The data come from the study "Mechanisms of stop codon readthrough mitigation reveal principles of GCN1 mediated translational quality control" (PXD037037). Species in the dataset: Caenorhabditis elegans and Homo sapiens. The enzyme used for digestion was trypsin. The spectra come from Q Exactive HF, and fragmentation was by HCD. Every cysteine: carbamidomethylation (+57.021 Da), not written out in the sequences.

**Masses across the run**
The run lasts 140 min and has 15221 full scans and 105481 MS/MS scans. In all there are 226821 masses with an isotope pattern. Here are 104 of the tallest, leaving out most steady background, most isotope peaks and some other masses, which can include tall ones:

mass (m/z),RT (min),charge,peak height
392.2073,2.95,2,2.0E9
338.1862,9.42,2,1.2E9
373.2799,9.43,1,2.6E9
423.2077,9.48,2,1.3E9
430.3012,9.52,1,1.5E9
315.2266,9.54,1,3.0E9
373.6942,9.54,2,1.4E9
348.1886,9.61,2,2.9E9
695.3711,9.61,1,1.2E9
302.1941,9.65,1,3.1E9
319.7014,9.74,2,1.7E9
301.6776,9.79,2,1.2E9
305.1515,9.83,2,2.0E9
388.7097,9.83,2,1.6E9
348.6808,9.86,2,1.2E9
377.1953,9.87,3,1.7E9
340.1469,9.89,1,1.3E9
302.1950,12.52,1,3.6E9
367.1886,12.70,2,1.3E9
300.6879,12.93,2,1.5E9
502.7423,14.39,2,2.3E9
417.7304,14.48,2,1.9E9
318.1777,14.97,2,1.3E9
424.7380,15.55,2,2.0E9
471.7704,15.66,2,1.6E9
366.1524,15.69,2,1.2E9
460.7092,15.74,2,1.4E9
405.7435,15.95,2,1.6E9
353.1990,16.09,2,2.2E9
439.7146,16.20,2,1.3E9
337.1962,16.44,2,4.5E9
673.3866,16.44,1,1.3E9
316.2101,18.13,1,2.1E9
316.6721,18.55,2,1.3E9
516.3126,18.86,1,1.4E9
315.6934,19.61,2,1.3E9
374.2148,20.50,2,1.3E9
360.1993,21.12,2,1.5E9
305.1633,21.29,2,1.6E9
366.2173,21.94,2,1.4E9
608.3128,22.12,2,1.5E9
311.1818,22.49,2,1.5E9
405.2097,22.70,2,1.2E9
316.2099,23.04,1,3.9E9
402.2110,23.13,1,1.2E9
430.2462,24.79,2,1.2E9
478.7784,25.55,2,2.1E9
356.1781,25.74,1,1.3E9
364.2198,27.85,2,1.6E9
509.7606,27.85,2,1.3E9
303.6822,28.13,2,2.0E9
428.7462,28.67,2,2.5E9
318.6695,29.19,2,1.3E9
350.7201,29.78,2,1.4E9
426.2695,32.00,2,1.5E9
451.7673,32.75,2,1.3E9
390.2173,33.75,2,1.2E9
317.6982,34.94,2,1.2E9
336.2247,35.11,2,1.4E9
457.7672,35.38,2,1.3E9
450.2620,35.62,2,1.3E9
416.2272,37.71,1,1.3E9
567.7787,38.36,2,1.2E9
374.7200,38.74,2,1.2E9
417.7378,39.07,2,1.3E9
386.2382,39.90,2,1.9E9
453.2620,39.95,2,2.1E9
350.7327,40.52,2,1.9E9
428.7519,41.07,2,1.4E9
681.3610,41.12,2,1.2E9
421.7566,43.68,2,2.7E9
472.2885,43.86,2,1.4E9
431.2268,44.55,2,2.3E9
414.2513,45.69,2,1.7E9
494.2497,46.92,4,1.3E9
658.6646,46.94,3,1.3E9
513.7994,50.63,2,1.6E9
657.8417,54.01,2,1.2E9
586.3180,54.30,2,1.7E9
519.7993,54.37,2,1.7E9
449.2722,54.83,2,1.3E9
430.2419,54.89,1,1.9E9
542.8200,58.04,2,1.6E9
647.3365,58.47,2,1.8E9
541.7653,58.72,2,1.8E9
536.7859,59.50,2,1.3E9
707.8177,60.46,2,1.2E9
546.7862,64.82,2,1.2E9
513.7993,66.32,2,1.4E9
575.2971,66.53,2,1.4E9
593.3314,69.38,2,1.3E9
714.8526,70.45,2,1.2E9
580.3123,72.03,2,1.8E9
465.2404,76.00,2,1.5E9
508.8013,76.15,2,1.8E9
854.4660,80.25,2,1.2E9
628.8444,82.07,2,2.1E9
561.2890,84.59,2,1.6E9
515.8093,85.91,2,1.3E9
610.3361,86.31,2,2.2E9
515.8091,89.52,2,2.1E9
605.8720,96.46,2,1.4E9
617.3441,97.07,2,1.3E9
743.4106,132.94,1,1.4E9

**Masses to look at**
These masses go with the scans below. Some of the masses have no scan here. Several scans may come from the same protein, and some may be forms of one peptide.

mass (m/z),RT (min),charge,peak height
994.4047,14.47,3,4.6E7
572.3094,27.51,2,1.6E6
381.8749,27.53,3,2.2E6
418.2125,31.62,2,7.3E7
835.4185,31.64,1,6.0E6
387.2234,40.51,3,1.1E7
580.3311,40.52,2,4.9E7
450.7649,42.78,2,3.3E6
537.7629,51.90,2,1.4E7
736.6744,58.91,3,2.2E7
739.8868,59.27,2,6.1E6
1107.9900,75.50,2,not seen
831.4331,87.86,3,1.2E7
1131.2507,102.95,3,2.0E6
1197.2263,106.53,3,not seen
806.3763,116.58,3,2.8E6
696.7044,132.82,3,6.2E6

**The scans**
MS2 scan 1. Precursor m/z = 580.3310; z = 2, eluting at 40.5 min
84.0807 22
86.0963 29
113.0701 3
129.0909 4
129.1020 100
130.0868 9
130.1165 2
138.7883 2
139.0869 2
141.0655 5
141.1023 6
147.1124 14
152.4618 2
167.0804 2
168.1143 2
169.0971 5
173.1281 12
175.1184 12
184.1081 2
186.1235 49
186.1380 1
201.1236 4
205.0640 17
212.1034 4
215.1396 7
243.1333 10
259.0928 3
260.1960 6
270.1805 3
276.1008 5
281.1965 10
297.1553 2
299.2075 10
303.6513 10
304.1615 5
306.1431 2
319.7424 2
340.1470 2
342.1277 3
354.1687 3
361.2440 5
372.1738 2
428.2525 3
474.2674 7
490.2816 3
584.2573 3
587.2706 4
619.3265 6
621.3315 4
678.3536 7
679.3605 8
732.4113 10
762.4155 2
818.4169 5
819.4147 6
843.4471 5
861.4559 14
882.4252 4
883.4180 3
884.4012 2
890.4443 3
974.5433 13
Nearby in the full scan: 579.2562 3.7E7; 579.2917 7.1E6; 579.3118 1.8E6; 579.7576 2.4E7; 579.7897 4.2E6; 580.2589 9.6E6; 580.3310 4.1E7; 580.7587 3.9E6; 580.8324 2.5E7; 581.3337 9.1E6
First choice: GKIELEETIK
Confidence: very high
Protein: NADH dehydrogenase [ubiquinone] 1 alpha subcomplex subunit 6 (NDUFA6, P56556, Homo sapiens)
Fragment annotation: 129.1020 y1-H2O; 186.1235 b2; 86.0963 imm(L/I); 84.0807 imm(K-NH3); 861.4559 y7; 147.1124 y1; 974.5433 y8; 281.1965 b3-H2O; 299.2075 b3; 732.4113 y6; 130.0868 y1-NH3; 619.3265 y5; 260.1960 y2; 169.0971 b2-NH3; 361.2440 y3; 843.4471 y7-H2O; 490.2816 y4; 428.2525 b4; 372.1738 internal ELE; 168.1143 b2-H2O
Likely interfering peptide: M[Oxidation]GAGM[Oxidation]GFGLER (2+, m/z 579.26): 175.1184 y1; 205.0640 b2; 276.1008 b3; 304.1615 y2; 474.2674 y4; 621.3315 y5; 678.3536 y6

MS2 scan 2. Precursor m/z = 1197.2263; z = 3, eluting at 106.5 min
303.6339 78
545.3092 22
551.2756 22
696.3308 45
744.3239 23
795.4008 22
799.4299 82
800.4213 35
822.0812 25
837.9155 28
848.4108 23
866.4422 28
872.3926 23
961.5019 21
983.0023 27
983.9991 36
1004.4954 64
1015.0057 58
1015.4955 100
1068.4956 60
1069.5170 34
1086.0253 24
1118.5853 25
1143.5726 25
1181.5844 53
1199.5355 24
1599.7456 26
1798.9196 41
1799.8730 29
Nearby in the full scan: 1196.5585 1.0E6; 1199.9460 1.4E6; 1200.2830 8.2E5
First choice: SGQDQLDSQQEGWVPEAGPGPLELGSEVSTSVM[Oxidation]R isolated at M+3
Confidence: low
Protein: Centrosomal protein of 131 kDa (CEP131, Q9UPN4, Homo sapiens), if the peptide is right
Fragment annotation: 1004.4954 y10-CH4SO; 1068.4956 y10; 1015.0057 y20++; 1181.5844 y11; 696.3308 y6; 837.9155 y16++; 866.4422 y17++; 983.0023 y20-CH4SO++; 744.3239 b7; 795.4008 y7

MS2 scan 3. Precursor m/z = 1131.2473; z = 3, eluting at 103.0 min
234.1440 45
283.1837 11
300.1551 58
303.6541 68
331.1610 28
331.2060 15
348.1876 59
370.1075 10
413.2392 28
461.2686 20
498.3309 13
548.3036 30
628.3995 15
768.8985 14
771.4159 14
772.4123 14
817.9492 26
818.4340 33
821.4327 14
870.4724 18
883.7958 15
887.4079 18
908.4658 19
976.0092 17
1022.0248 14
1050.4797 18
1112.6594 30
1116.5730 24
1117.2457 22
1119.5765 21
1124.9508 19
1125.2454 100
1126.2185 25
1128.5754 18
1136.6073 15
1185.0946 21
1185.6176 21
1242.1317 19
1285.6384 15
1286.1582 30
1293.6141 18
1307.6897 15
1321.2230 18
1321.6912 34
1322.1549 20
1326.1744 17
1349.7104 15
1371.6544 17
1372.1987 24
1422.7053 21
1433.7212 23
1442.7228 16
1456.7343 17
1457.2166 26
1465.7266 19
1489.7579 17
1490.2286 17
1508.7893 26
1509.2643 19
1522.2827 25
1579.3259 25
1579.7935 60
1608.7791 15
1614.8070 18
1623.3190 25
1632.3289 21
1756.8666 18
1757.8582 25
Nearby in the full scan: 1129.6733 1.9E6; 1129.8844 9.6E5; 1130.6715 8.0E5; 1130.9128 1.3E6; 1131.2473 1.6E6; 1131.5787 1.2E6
First choice: GIEILTDMSRPVELSDRETLLN[Deamidated]SATTSLNSK
Confidence: moderate
Protein: T-complex protein 1 subunit delta (CCT4, P50991, Homo sapiens), if the peptide is right
Fragment annotation: 1125.2454 precursor-H2O+++; 1579.7935 b29++; 348.1876 y3; 300.1551 b3; 234.1440 y2; 1321.6912 b24++; 818.4340 y15++; 1286.1582 b23++; 548.3036 y5; 331.1610 y3-NH3; 413.2392 b4; 1457.2166 b27-H2O++; 1757.8582 b16 iso1; 1623.3190 b30++; 1372.1987 b25++; 1116.5730 b10; 1433.7212 y26++; 1119.5765 b20-H2O++; 1422.7053 b26++; 461.2686 y4; 908.4658 y9; 1614.8070 b30-NH3++; 1756.8666 b16; 1128.5754 b20++; 976.0092 y18++; 1490.2286 y27++; 821.4327 y8; 768.8985 b14-H2O++

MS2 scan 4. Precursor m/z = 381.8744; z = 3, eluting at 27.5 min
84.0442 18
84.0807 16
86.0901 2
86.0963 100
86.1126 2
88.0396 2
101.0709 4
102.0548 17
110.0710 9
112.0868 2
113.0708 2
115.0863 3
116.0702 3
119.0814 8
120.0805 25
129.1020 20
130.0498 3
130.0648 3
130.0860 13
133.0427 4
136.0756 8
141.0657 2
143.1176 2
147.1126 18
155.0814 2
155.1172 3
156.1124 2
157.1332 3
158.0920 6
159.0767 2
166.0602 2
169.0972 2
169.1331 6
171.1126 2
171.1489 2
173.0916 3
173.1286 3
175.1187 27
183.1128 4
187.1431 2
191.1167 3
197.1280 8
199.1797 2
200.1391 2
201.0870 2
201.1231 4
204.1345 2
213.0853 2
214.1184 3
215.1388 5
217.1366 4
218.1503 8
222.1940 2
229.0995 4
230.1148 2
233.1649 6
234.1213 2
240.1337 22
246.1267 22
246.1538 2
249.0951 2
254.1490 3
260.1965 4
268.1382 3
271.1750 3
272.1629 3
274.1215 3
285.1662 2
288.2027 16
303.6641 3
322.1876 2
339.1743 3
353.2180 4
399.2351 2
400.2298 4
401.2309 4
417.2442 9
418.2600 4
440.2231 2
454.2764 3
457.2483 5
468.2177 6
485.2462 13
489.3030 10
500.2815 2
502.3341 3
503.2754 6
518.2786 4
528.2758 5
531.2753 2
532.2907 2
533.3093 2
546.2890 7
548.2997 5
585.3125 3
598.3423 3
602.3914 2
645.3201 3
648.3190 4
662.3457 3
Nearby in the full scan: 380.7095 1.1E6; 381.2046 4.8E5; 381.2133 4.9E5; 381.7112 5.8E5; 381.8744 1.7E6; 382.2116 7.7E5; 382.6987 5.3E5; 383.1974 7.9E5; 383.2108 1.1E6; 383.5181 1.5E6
First choice: QRAELEELR
Confidence: very high
Protein: Centrosomal protein of 131 kDa (CEP131, Q9UPN4, Homo sapiens)
Fragment annotation: 86.0963 imm(L/I); 175.1187 y1; 84.0442 imm(E-H2O); 102.0548 imm(E); 288.2027 y2; 485.2462 b4; 417.2442 y3; 546.2890 y4; 158.0920 y1-NH3; 468.2177 b4-NH3; 457.2483 a4; 528.2758 y4-H2O; 101.0709 a1; 339.1743 b3-NH3; 271.1750 y2-NH3; 268.1382 b2-NH3; 234.1213 b4-H2O++; 285.1662 b2; 112.0868 imm(R-NH3); 399.2351 y3-H2O

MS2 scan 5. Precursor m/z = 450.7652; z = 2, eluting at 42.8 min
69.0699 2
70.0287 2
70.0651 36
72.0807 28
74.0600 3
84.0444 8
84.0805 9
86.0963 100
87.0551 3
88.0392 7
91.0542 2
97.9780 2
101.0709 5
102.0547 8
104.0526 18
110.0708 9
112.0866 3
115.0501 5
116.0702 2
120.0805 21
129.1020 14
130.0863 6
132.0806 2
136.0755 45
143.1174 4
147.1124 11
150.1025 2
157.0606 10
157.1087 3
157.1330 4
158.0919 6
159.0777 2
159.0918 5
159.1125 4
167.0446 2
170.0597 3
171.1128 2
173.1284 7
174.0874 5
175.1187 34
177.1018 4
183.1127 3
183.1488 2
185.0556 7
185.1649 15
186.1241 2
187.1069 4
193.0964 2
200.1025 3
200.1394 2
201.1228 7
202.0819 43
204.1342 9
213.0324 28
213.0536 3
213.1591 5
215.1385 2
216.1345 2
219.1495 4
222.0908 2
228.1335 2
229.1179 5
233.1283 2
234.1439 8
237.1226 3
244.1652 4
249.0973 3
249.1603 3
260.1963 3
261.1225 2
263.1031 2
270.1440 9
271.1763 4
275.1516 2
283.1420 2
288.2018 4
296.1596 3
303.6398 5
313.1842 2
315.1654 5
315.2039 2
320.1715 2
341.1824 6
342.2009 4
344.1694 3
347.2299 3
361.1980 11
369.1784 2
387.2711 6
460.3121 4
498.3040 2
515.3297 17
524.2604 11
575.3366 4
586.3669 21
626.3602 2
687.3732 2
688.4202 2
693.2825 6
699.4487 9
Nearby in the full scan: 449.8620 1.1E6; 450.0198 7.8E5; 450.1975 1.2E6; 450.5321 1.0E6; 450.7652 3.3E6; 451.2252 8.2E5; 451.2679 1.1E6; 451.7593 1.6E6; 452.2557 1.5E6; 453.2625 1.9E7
First choice: SNLAQVIR
Confidence: very high
Protein: Centrosomal protein of 131 kDa (CEP131, Q9UPN4, Homo sapiens)
Fragment annotation: 86.0963 imm(L/I); 202.0819 b2; 175.1187 y1; 72.0807 imm(V); 586.3669 y5; 515.3297 y4; 699.4487 y6; 84.0444 imm(Q-NH3); 185.0556 b2-NH3; 387.2711 y3; 158.0919 y1-NH3; 101.0709 imm(Q); 174.0874 a2; 315.1654 b3; 288.2018 y2; 271.1763 y2-NH3; 87.0551 imm(N); 157.1087 y1-H2O; 112.0866 imm(R-NH3); 369.1784 b4-NH3; 498.3040 y4-NH3; 313.1842 internal LAQ

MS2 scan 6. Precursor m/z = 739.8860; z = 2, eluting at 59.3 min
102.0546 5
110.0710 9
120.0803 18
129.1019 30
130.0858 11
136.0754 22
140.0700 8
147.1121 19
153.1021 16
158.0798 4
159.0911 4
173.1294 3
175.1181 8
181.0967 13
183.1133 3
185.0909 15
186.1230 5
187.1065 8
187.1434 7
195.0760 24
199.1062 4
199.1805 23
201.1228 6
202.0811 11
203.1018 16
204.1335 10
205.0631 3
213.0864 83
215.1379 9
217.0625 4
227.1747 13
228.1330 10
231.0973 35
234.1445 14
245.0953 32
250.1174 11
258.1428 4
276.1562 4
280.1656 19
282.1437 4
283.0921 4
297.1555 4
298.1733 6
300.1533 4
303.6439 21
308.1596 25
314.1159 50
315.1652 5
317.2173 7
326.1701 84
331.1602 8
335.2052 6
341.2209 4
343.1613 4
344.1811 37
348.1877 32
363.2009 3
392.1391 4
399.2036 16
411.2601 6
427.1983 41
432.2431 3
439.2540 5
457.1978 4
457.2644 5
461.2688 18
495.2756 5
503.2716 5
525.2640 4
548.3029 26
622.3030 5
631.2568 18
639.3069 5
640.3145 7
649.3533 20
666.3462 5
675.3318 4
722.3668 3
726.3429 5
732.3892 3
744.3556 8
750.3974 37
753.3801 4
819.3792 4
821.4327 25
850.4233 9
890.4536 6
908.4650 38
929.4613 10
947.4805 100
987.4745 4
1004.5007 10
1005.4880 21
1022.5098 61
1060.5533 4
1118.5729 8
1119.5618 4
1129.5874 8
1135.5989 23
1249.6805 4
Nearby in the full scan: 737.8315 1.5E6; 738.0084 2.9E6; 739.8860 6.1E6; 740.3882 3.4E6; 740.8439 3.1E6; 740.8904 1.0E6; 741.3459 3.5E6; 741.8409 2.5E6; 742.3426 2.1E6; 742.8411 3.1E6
First choice: ETLLNSATTSLNSK
Confidence: very high
Protein: T-complex protein 1 subunit delta (CCT4, P50991, Homo sapiens)
Fragment annotation: 326.1701 b3-H2O; 213.0864 b2-H2O; 1022.5098 y10; 908.4650 y9; 750.3974 y7; 344.1811 b3; 231.0973 b2; 348.1877 y3; 129.1019 y1-H2O; 548.3029 y5; 821.4327 y8; 199.1805 internal LL-CO; 1135.5989 y11; 1005.4880 y10-NH3; 649.3533 y6; 147.1121 y1; 461.2688 y4; 203.1018 a2; 234.1445 y2; 227.1747 internal LL; 202.0811 internal NS; 130.0858 y1-NH3; 1004.5007 y10-H2O; 228.1330 internal LN; 215.1379 internal TL; 331.1602 y3-NH3; 1118.5729 y11-NH3; 187.1434 internal TL-CO; 890.4536 y9-H2O; 201.1228 internal SL; 457.2644 b4; 439.2540 b4-H2O; 315.1652 internal LNS; 102.0546 a1; 297.1555 internal LNS-H2O; 173.1294 internal SL-CO; 183.1133 internal SL-H2O; 732.3892 y7-H2O

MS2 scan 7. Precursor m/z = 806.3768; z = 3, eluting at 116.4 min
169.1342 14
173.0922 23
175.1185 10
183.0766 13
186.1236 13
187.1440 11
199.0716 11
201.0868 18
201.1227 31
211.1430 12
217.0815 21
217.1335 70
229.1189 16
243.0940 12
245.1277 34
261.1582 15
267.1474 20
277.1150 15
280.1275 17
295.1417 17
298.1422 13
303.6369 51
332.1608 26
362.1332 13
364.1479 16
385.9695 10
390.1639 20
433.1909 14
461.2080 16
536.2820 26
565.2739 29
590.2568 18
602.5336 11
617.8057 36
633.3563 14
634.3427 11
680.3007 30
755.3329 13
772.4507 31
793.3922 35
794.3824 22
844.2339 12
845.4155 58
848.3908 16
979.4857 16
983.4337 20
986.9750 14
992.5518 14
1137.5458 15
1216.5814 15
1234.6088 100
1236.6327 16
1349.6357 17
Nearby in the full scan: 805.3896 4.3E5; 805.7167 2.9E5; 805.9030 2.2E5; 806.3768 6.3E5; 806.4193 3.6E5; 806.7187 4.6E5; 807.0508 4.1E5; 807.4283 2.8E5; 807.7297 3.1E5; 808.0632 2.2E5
First choice: EAPFSEFFLDPGTSVLDTCR[Deamidated]K
Confidence: moderate
Protein: Tyrosine--tRNA ligase, mitochondrial (YARS2, Q9Y2Z4, Homo sapiens), if the peptide is right
Fragment annotation: 1234.6088 y11; 617.8057 y11++; 793.3922 y6; 680.3007 y5; 565.2739 y4; 332.1608 internal PFS; 173.0922 a2; 201.0868 b2; 1349.6357 y12; 280.1275 b3-H2O; 979.4857 y8; 364.1479 internal FSE; 1216.5814 y11-H2O; 1137.5458 y10; 986.9750 y17++; 298.1422 b3; 183.0766 b2-H2O

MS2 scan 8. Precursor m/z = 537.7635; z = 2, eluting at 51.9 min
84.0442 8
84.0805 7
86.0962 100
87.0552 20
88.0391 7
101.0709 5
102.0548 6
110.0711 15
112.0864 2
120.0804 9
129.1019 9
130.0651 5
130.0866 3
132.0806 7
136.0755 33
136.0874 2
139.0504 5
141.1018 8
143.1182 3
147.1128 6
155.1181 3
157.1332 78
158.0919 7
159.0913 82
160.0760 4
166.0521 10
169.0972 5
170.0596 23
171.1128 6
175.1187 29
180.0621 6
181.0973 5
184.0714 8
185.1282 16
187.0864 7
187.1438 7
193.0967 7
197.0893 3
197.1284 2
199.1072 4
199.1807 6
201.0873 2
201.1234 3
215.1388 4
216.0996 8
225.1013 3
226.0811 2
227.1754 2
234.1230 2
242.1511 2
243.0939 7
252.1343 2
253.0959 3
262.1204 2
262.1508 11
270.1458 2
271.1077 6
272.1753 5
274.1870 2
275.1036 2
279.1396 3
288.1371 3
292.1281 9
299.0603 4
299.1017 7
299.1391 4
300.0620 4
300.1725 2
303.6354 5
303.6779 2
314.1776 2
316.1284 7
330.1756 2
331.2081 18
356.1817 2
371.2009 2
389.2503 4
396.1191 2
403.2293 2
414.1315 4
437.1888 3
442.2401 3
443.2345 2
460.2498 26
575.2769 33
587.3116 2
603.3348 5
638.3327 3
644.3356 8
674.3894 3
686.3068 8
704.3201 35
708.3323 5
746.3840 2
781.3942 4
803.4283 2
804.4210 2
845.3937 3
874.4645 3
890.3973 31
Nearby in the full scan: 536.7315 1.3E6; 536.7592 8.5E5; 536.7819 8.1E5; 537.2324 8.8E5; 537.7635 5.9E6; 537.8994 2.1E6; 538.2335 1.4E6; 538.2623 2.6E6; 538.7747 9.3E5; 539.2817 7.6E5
First choice: ALWEDEGVR
Confidence: very high
Protein: Guanine nucleotide-binding protein G(s) subunit alpha isoforms short (GNAS, P63092, Homo sapiens)
Fragment annotation: 86.0962 imm(L/I); 159.0913 imm(W); 157.1332 a2; 704.3201 y6; 575.2769 y5; 890.3973 y7; 175.1187 y1; 460.2498 y4; 331.2081 y3; 185.1282 b2; 84.0442 imm(E-H2O); 686.3068 y6-H2O; 88.0391 imm(D); 316.1284 internal WE; 158.0919 y1-NH3; 102.0548 imm(E); 272.1753 internal LW-CO; 442.2401 y4-H2O; 437.1888 y7-NH3++; 279.1396 y5-H2O++; 300.1725 internal LW; 274.1870 y2; 314.1776 y3-NH3; 112.0864 imm(R-NH3)

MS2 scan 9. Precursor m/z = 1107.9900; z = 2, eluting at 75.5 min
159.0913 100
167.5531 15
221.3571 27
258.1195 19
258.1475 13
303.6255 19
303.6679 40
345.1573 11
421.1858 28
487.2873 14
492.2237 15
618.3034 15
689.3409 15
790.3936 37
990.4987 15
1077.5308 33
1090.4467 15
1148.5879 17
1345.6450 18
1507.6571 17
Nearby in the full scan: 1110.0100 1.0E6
First choice: YAWASEEDDASSLTADNLEK
Confidence: high
Protein: a variant or close relative of Centrosomal protein of 131 kDa (CEP131, Q9UPN4, Homo sapiens)
Fragment annotation: 159.0913 imm(W); 790.3936 y7; 1077.5308 y10; 421.1858 b3; 258.1195 internal AW; 1148.5879 y11; 1507.6571 y14; 618.3034 y5; 492.2237 b4; 689.3409 y6; 990.4987 y9; 258.1475 y2-H2O

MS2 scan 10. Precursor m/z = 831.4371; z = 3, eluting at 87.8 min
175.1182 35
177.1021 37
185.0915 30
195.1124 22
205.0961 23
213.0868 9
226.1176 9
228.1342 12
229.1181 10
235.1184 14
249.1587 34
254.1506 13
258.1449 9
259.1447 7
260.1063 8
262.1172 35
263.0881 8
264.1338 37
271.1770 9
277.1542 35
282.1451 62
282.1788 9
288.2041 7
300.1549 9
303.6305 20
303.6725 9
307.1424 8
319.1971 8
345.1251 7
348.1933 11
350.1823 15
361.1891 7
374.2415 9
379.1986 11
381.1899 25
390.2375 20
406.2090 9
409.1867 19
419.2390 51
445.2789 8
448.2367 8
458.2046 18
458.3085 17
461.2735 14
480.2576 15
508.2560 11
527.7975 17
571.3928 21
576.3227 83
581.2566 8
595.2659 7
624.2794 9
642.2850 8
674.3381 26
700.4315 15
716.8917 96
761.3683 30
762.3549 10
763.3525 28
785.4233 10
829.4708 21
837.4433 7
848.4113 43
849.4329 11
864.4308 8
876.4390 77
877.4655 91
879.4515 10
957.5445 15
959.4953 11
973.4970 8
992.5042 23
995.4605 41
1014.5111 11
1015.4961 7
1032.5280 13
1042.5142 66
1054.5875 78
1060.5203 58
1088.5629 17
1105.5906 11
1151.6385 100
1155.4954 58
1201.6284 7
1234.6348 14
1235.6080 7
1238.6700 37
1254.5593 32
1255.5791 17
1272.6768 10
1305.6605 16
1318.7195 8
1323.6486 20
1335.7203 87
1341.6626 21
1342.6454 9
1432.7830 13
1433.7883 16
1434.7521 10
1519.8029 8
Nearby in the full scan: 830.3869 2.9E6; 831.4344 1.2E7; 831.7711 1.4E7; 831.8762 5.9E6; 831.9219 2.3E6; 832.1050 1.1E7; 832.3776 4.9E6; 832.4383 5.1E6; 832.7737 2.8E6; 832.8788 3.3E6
First choice: PAIHPSCLPSPPSPPQEEIGLIR
Confidence: very high
Protein: Large ribosomal subunit protein uL10m (MRPL10, Q7Z7H8, Homo sapiens)
Fragment annotation: 1151.6385 y10; 716.8917 y13++; 1335.7203 y12; 576.3227 y10++; 1054.5875 y9; 876.4390 b8; 1042.5142 b10-H2O; 282.1451 internal PSP; 1060.5203 b10; 419.2390 b4; 1238.6700 y11; 264.1338 internal PSP-H2O; 175.1182 y1; 185.0915 internal PS; 763.3525 b7; 195.1124 internal PP; 829.4708 y7; 571.3928 y5; 1341.6626 b13; 1323.6486 b13-H2O; 458.2046 internal PSCL; 458.3085 y4; 527.7975 y9++; 1433.7883 y13 iso1; 957.5445 y8; 700.4315 y6; 235.1184 internal HP; 1432.7830 y13; 1032.5280 a10; 379.1986 internal PSPP; 226.1176 internal PQ; 300.1549 internal EIG; 271.1770 y2-NH3; 282.1788 b3; 581.2566 internal PPQEE; 642.2850 internal PSCLPS; 973.4970 b9; 1519.8029 y14; 288.2041 y2

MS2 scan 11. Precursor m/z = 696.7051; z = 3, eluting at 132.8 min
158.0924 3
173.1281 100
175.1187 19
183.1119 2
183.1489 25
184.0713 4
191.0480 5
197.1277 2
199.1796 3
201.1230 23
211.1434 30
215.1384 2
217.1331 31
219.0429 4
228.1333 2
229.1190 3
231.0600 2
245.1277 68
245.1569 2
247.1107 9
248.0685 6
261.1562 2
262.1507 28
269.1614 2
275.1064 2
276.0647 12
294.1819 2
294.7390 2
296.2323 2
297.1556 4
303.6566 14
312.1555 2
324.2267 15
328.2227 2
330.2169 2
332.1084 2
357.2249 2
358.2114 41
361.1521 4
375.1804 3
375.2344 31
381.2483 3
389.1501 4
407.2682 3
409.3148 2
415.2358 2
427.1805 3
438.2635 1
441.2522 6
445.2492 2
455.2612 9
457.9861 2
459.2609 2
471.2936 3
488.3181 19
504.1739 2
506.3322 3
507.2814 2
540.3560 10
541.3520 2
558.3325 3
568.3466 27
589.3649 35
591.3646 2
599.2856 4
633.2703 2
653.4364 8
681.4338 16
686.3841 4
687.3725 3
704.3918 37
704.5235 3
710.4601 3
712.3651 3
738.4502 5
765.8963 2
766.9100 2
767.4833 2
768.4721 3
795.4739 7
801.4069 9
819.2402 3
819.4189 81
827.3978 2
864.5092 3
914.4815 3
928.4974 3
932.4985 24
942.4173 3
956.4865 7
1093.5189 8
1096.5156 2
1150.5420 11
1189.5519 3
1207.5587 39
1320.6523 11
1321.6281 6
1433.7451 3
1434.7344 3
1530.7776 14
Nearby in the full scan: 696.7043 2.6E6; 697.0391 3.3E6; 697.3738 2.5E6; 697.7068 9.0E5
First choice: none found

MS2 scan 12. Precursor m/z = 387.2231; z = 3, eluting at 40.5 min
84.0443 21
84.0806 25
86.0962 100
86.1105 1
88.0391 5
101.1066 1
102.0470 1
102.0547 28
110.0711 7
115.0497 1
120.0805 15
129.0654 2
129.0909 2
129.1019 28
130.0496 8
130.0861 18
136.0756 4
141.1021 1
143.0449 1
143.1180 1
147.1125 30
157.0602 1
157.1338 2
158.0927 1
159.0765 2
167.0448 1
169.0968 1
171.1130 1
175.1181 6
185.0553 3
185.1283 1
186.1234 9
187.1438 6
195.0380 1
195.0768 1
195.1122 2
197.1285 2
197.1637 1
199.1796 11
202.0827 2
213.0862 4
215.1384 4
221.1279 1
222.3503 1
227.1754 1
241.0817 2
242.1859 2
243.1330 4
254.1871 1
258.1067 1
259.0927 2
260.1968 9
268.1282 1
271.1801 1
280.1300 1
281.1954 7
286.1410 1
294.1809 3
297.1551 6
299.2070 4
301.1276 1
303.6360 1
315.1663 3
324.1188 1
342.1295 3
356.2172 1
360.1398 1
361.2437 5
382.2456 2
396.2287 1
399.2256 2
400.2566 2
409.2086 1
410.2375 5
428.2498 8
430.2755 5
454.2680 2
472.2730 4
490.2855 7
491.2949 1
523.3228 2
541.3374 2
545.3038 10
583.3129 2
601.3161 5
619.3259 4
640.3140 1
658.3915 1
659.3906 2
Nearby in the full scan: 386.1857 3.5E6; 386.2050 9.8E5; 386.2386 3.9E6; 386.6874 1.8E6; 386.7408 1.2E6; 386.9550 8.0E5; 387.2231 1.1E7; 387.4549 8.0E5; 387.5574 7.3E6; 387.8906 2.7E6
Same neutral mass as scan 1, at another charge and at about the same time. The peaks in common include that scan's b2, b3, b4, y1, y2, y3, y4 and y5.
First choice: GKIELEETIK
Confidence: very high
Protein: NADH dehydrogenase [ubiquinone] 1 alpha subcomplex subunit 6 (NDUFA6, P56556, Homo sapiens)
Fragment annotation: 86.0962 imm(L/I); 147.1125 y1; 102.0547 imm(E); 129.1019 y1-H2O; 84.0806 imm(K-NH3); 84.0443 imm(E-H2O); 130.0861 y1-NH3; 260.1968 y2; 186.1234 b2; 428.2498 b4; 281.1954 b3-H2O; 490.2855 y4; 187.1438 internal TI-CO; 601.3161 y5-H2O; 410.2375 b4-H2O; 361.2437 y3; 299.2070 b3; 243.1330 internal IE; 472.2730 y4-H2O; 619.3259 y5; 215.1384 internal TI; 342.1295 internal EET-H2O; 541.3374 b5; 197.1285 internal TI-H2O; 241.0817 internal EE-H2O; 242.1859 y2-H2O; 523.3228 b5-H2O; 400.2566 a4; 259.0927 internal EE; 141.1021 b3-H2O++; 169.0968 b2-NH3; 360.1398 internal EET; 356.2172 internal IEL; 101.1066 imm(K)

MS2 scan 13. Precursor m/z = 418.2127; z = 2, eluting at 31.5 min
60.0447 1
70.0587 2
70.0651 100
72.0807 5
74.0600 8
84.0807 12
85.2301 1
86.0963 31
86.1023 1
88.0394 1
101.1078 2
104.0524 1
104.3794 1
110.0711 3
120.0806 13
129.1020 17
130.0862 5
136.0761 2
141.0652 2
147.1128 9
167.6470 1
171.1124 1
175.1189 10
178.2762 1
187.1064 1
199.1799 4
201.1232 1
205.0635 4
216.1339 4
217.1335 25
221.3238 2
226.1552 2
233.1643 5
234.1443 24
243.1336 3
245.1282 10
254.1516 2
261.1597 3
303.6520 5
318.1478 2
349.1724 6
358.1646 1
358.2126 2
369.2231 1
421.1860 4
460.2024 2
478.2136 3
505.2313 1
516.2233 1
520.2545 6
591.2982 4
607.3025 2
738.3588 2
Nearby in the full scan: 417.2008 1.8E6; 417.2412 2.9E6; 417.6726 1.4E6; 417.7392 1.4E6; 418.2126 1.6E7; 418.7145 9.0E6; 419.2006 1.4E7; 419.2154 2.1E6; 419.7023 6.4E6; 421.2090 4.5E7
First choice: PFLEDSK
Confidence: very high
Protein: Large ribosomal subunit protein uL10m (MRPL10, Q7Z7H8, Homo sapiens)
Fragment annotation: 70.0651 imm(P); 86.0963 imm(L/I); 217.1335 a2; 234.1443 y2; 129.1020 y1-H2O; 120.0806 imm(F); 84.0807 imm(K-NH3); 245.1282 b2; 147.1128 y1; 349.1724 y3; 233.1643 internal FL-CO; 130.0862 y1-NH3; 216.1339 y2-H2O; 591.2982 y5; 261.1597 internal FL; 243.1336 internal LE; 478.2136 y4; 358.2126 b3; 101.1078 imm(K); 460.2024 y4-H2O; 60.0447 imm(S); 88.0394 imm(D); 505.2313 internal FLED

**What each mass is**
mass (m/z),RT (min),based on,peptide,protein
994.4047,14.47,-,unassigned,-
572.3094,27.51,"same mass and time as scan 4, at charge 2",QRAELEELR,CEP131
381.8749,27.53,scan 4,QRAELEELR,CEP131
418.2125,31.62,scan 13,PFLEDSK,MRPL10
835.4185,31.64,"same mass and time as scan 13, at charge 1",PFLEDSK,MRPL10
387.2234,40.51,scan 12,GKIELEETIK,NDUFA6
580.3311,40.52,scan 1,GKIELEETIK,NDUFA6
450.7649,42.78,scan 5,SNLAQVIR,CEP131
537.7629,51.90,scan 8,ALWEDEGVR,GNAS
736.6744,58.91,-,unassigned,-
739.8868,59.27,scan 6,ETLLNSATTSLNSK,CCT4
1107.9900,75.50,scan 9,YAWASEEDDASSLTADNLEK,a variant or close relative of CEP131
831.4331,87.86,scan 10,PAIHPSCLPSPPSPPQEEIGLIR,MRPL10
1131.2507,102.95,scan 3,GIEILTDMSRPVELSDRETLLN[Deamidated]SATTSLNSK (uncertain),"CCT4, if the peptide is right"
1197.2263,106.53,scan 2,SGQDQLDSQQEGWVPEAGPGPLELGSEVSTSVM[Oxidation]R isolated at M+3 (uncertain),"CEP131, if the peptide is right"
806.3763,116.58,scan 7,EAPFSEFFLDPGTSVLDTCR[Deamidated]K (uncertain),"YARS2, if the peptide is right"
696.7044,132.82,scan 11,unassigned,-

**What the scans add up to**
- Scans 4, 5 and 9: 3 peptides of Centrosomal protein of 131 kDa (CEP131, Q9UPN4, Homo sapiens) or of its close relatives. Scan 2 may belong here too.
- Scans 10 and 13: 2 peptides of Large ribosomal subunit protein uL10m (MRPL10, Q7Z7H8, Homo sapiens). These scans cover residues 58-80 and 133-139 of its 261 residues.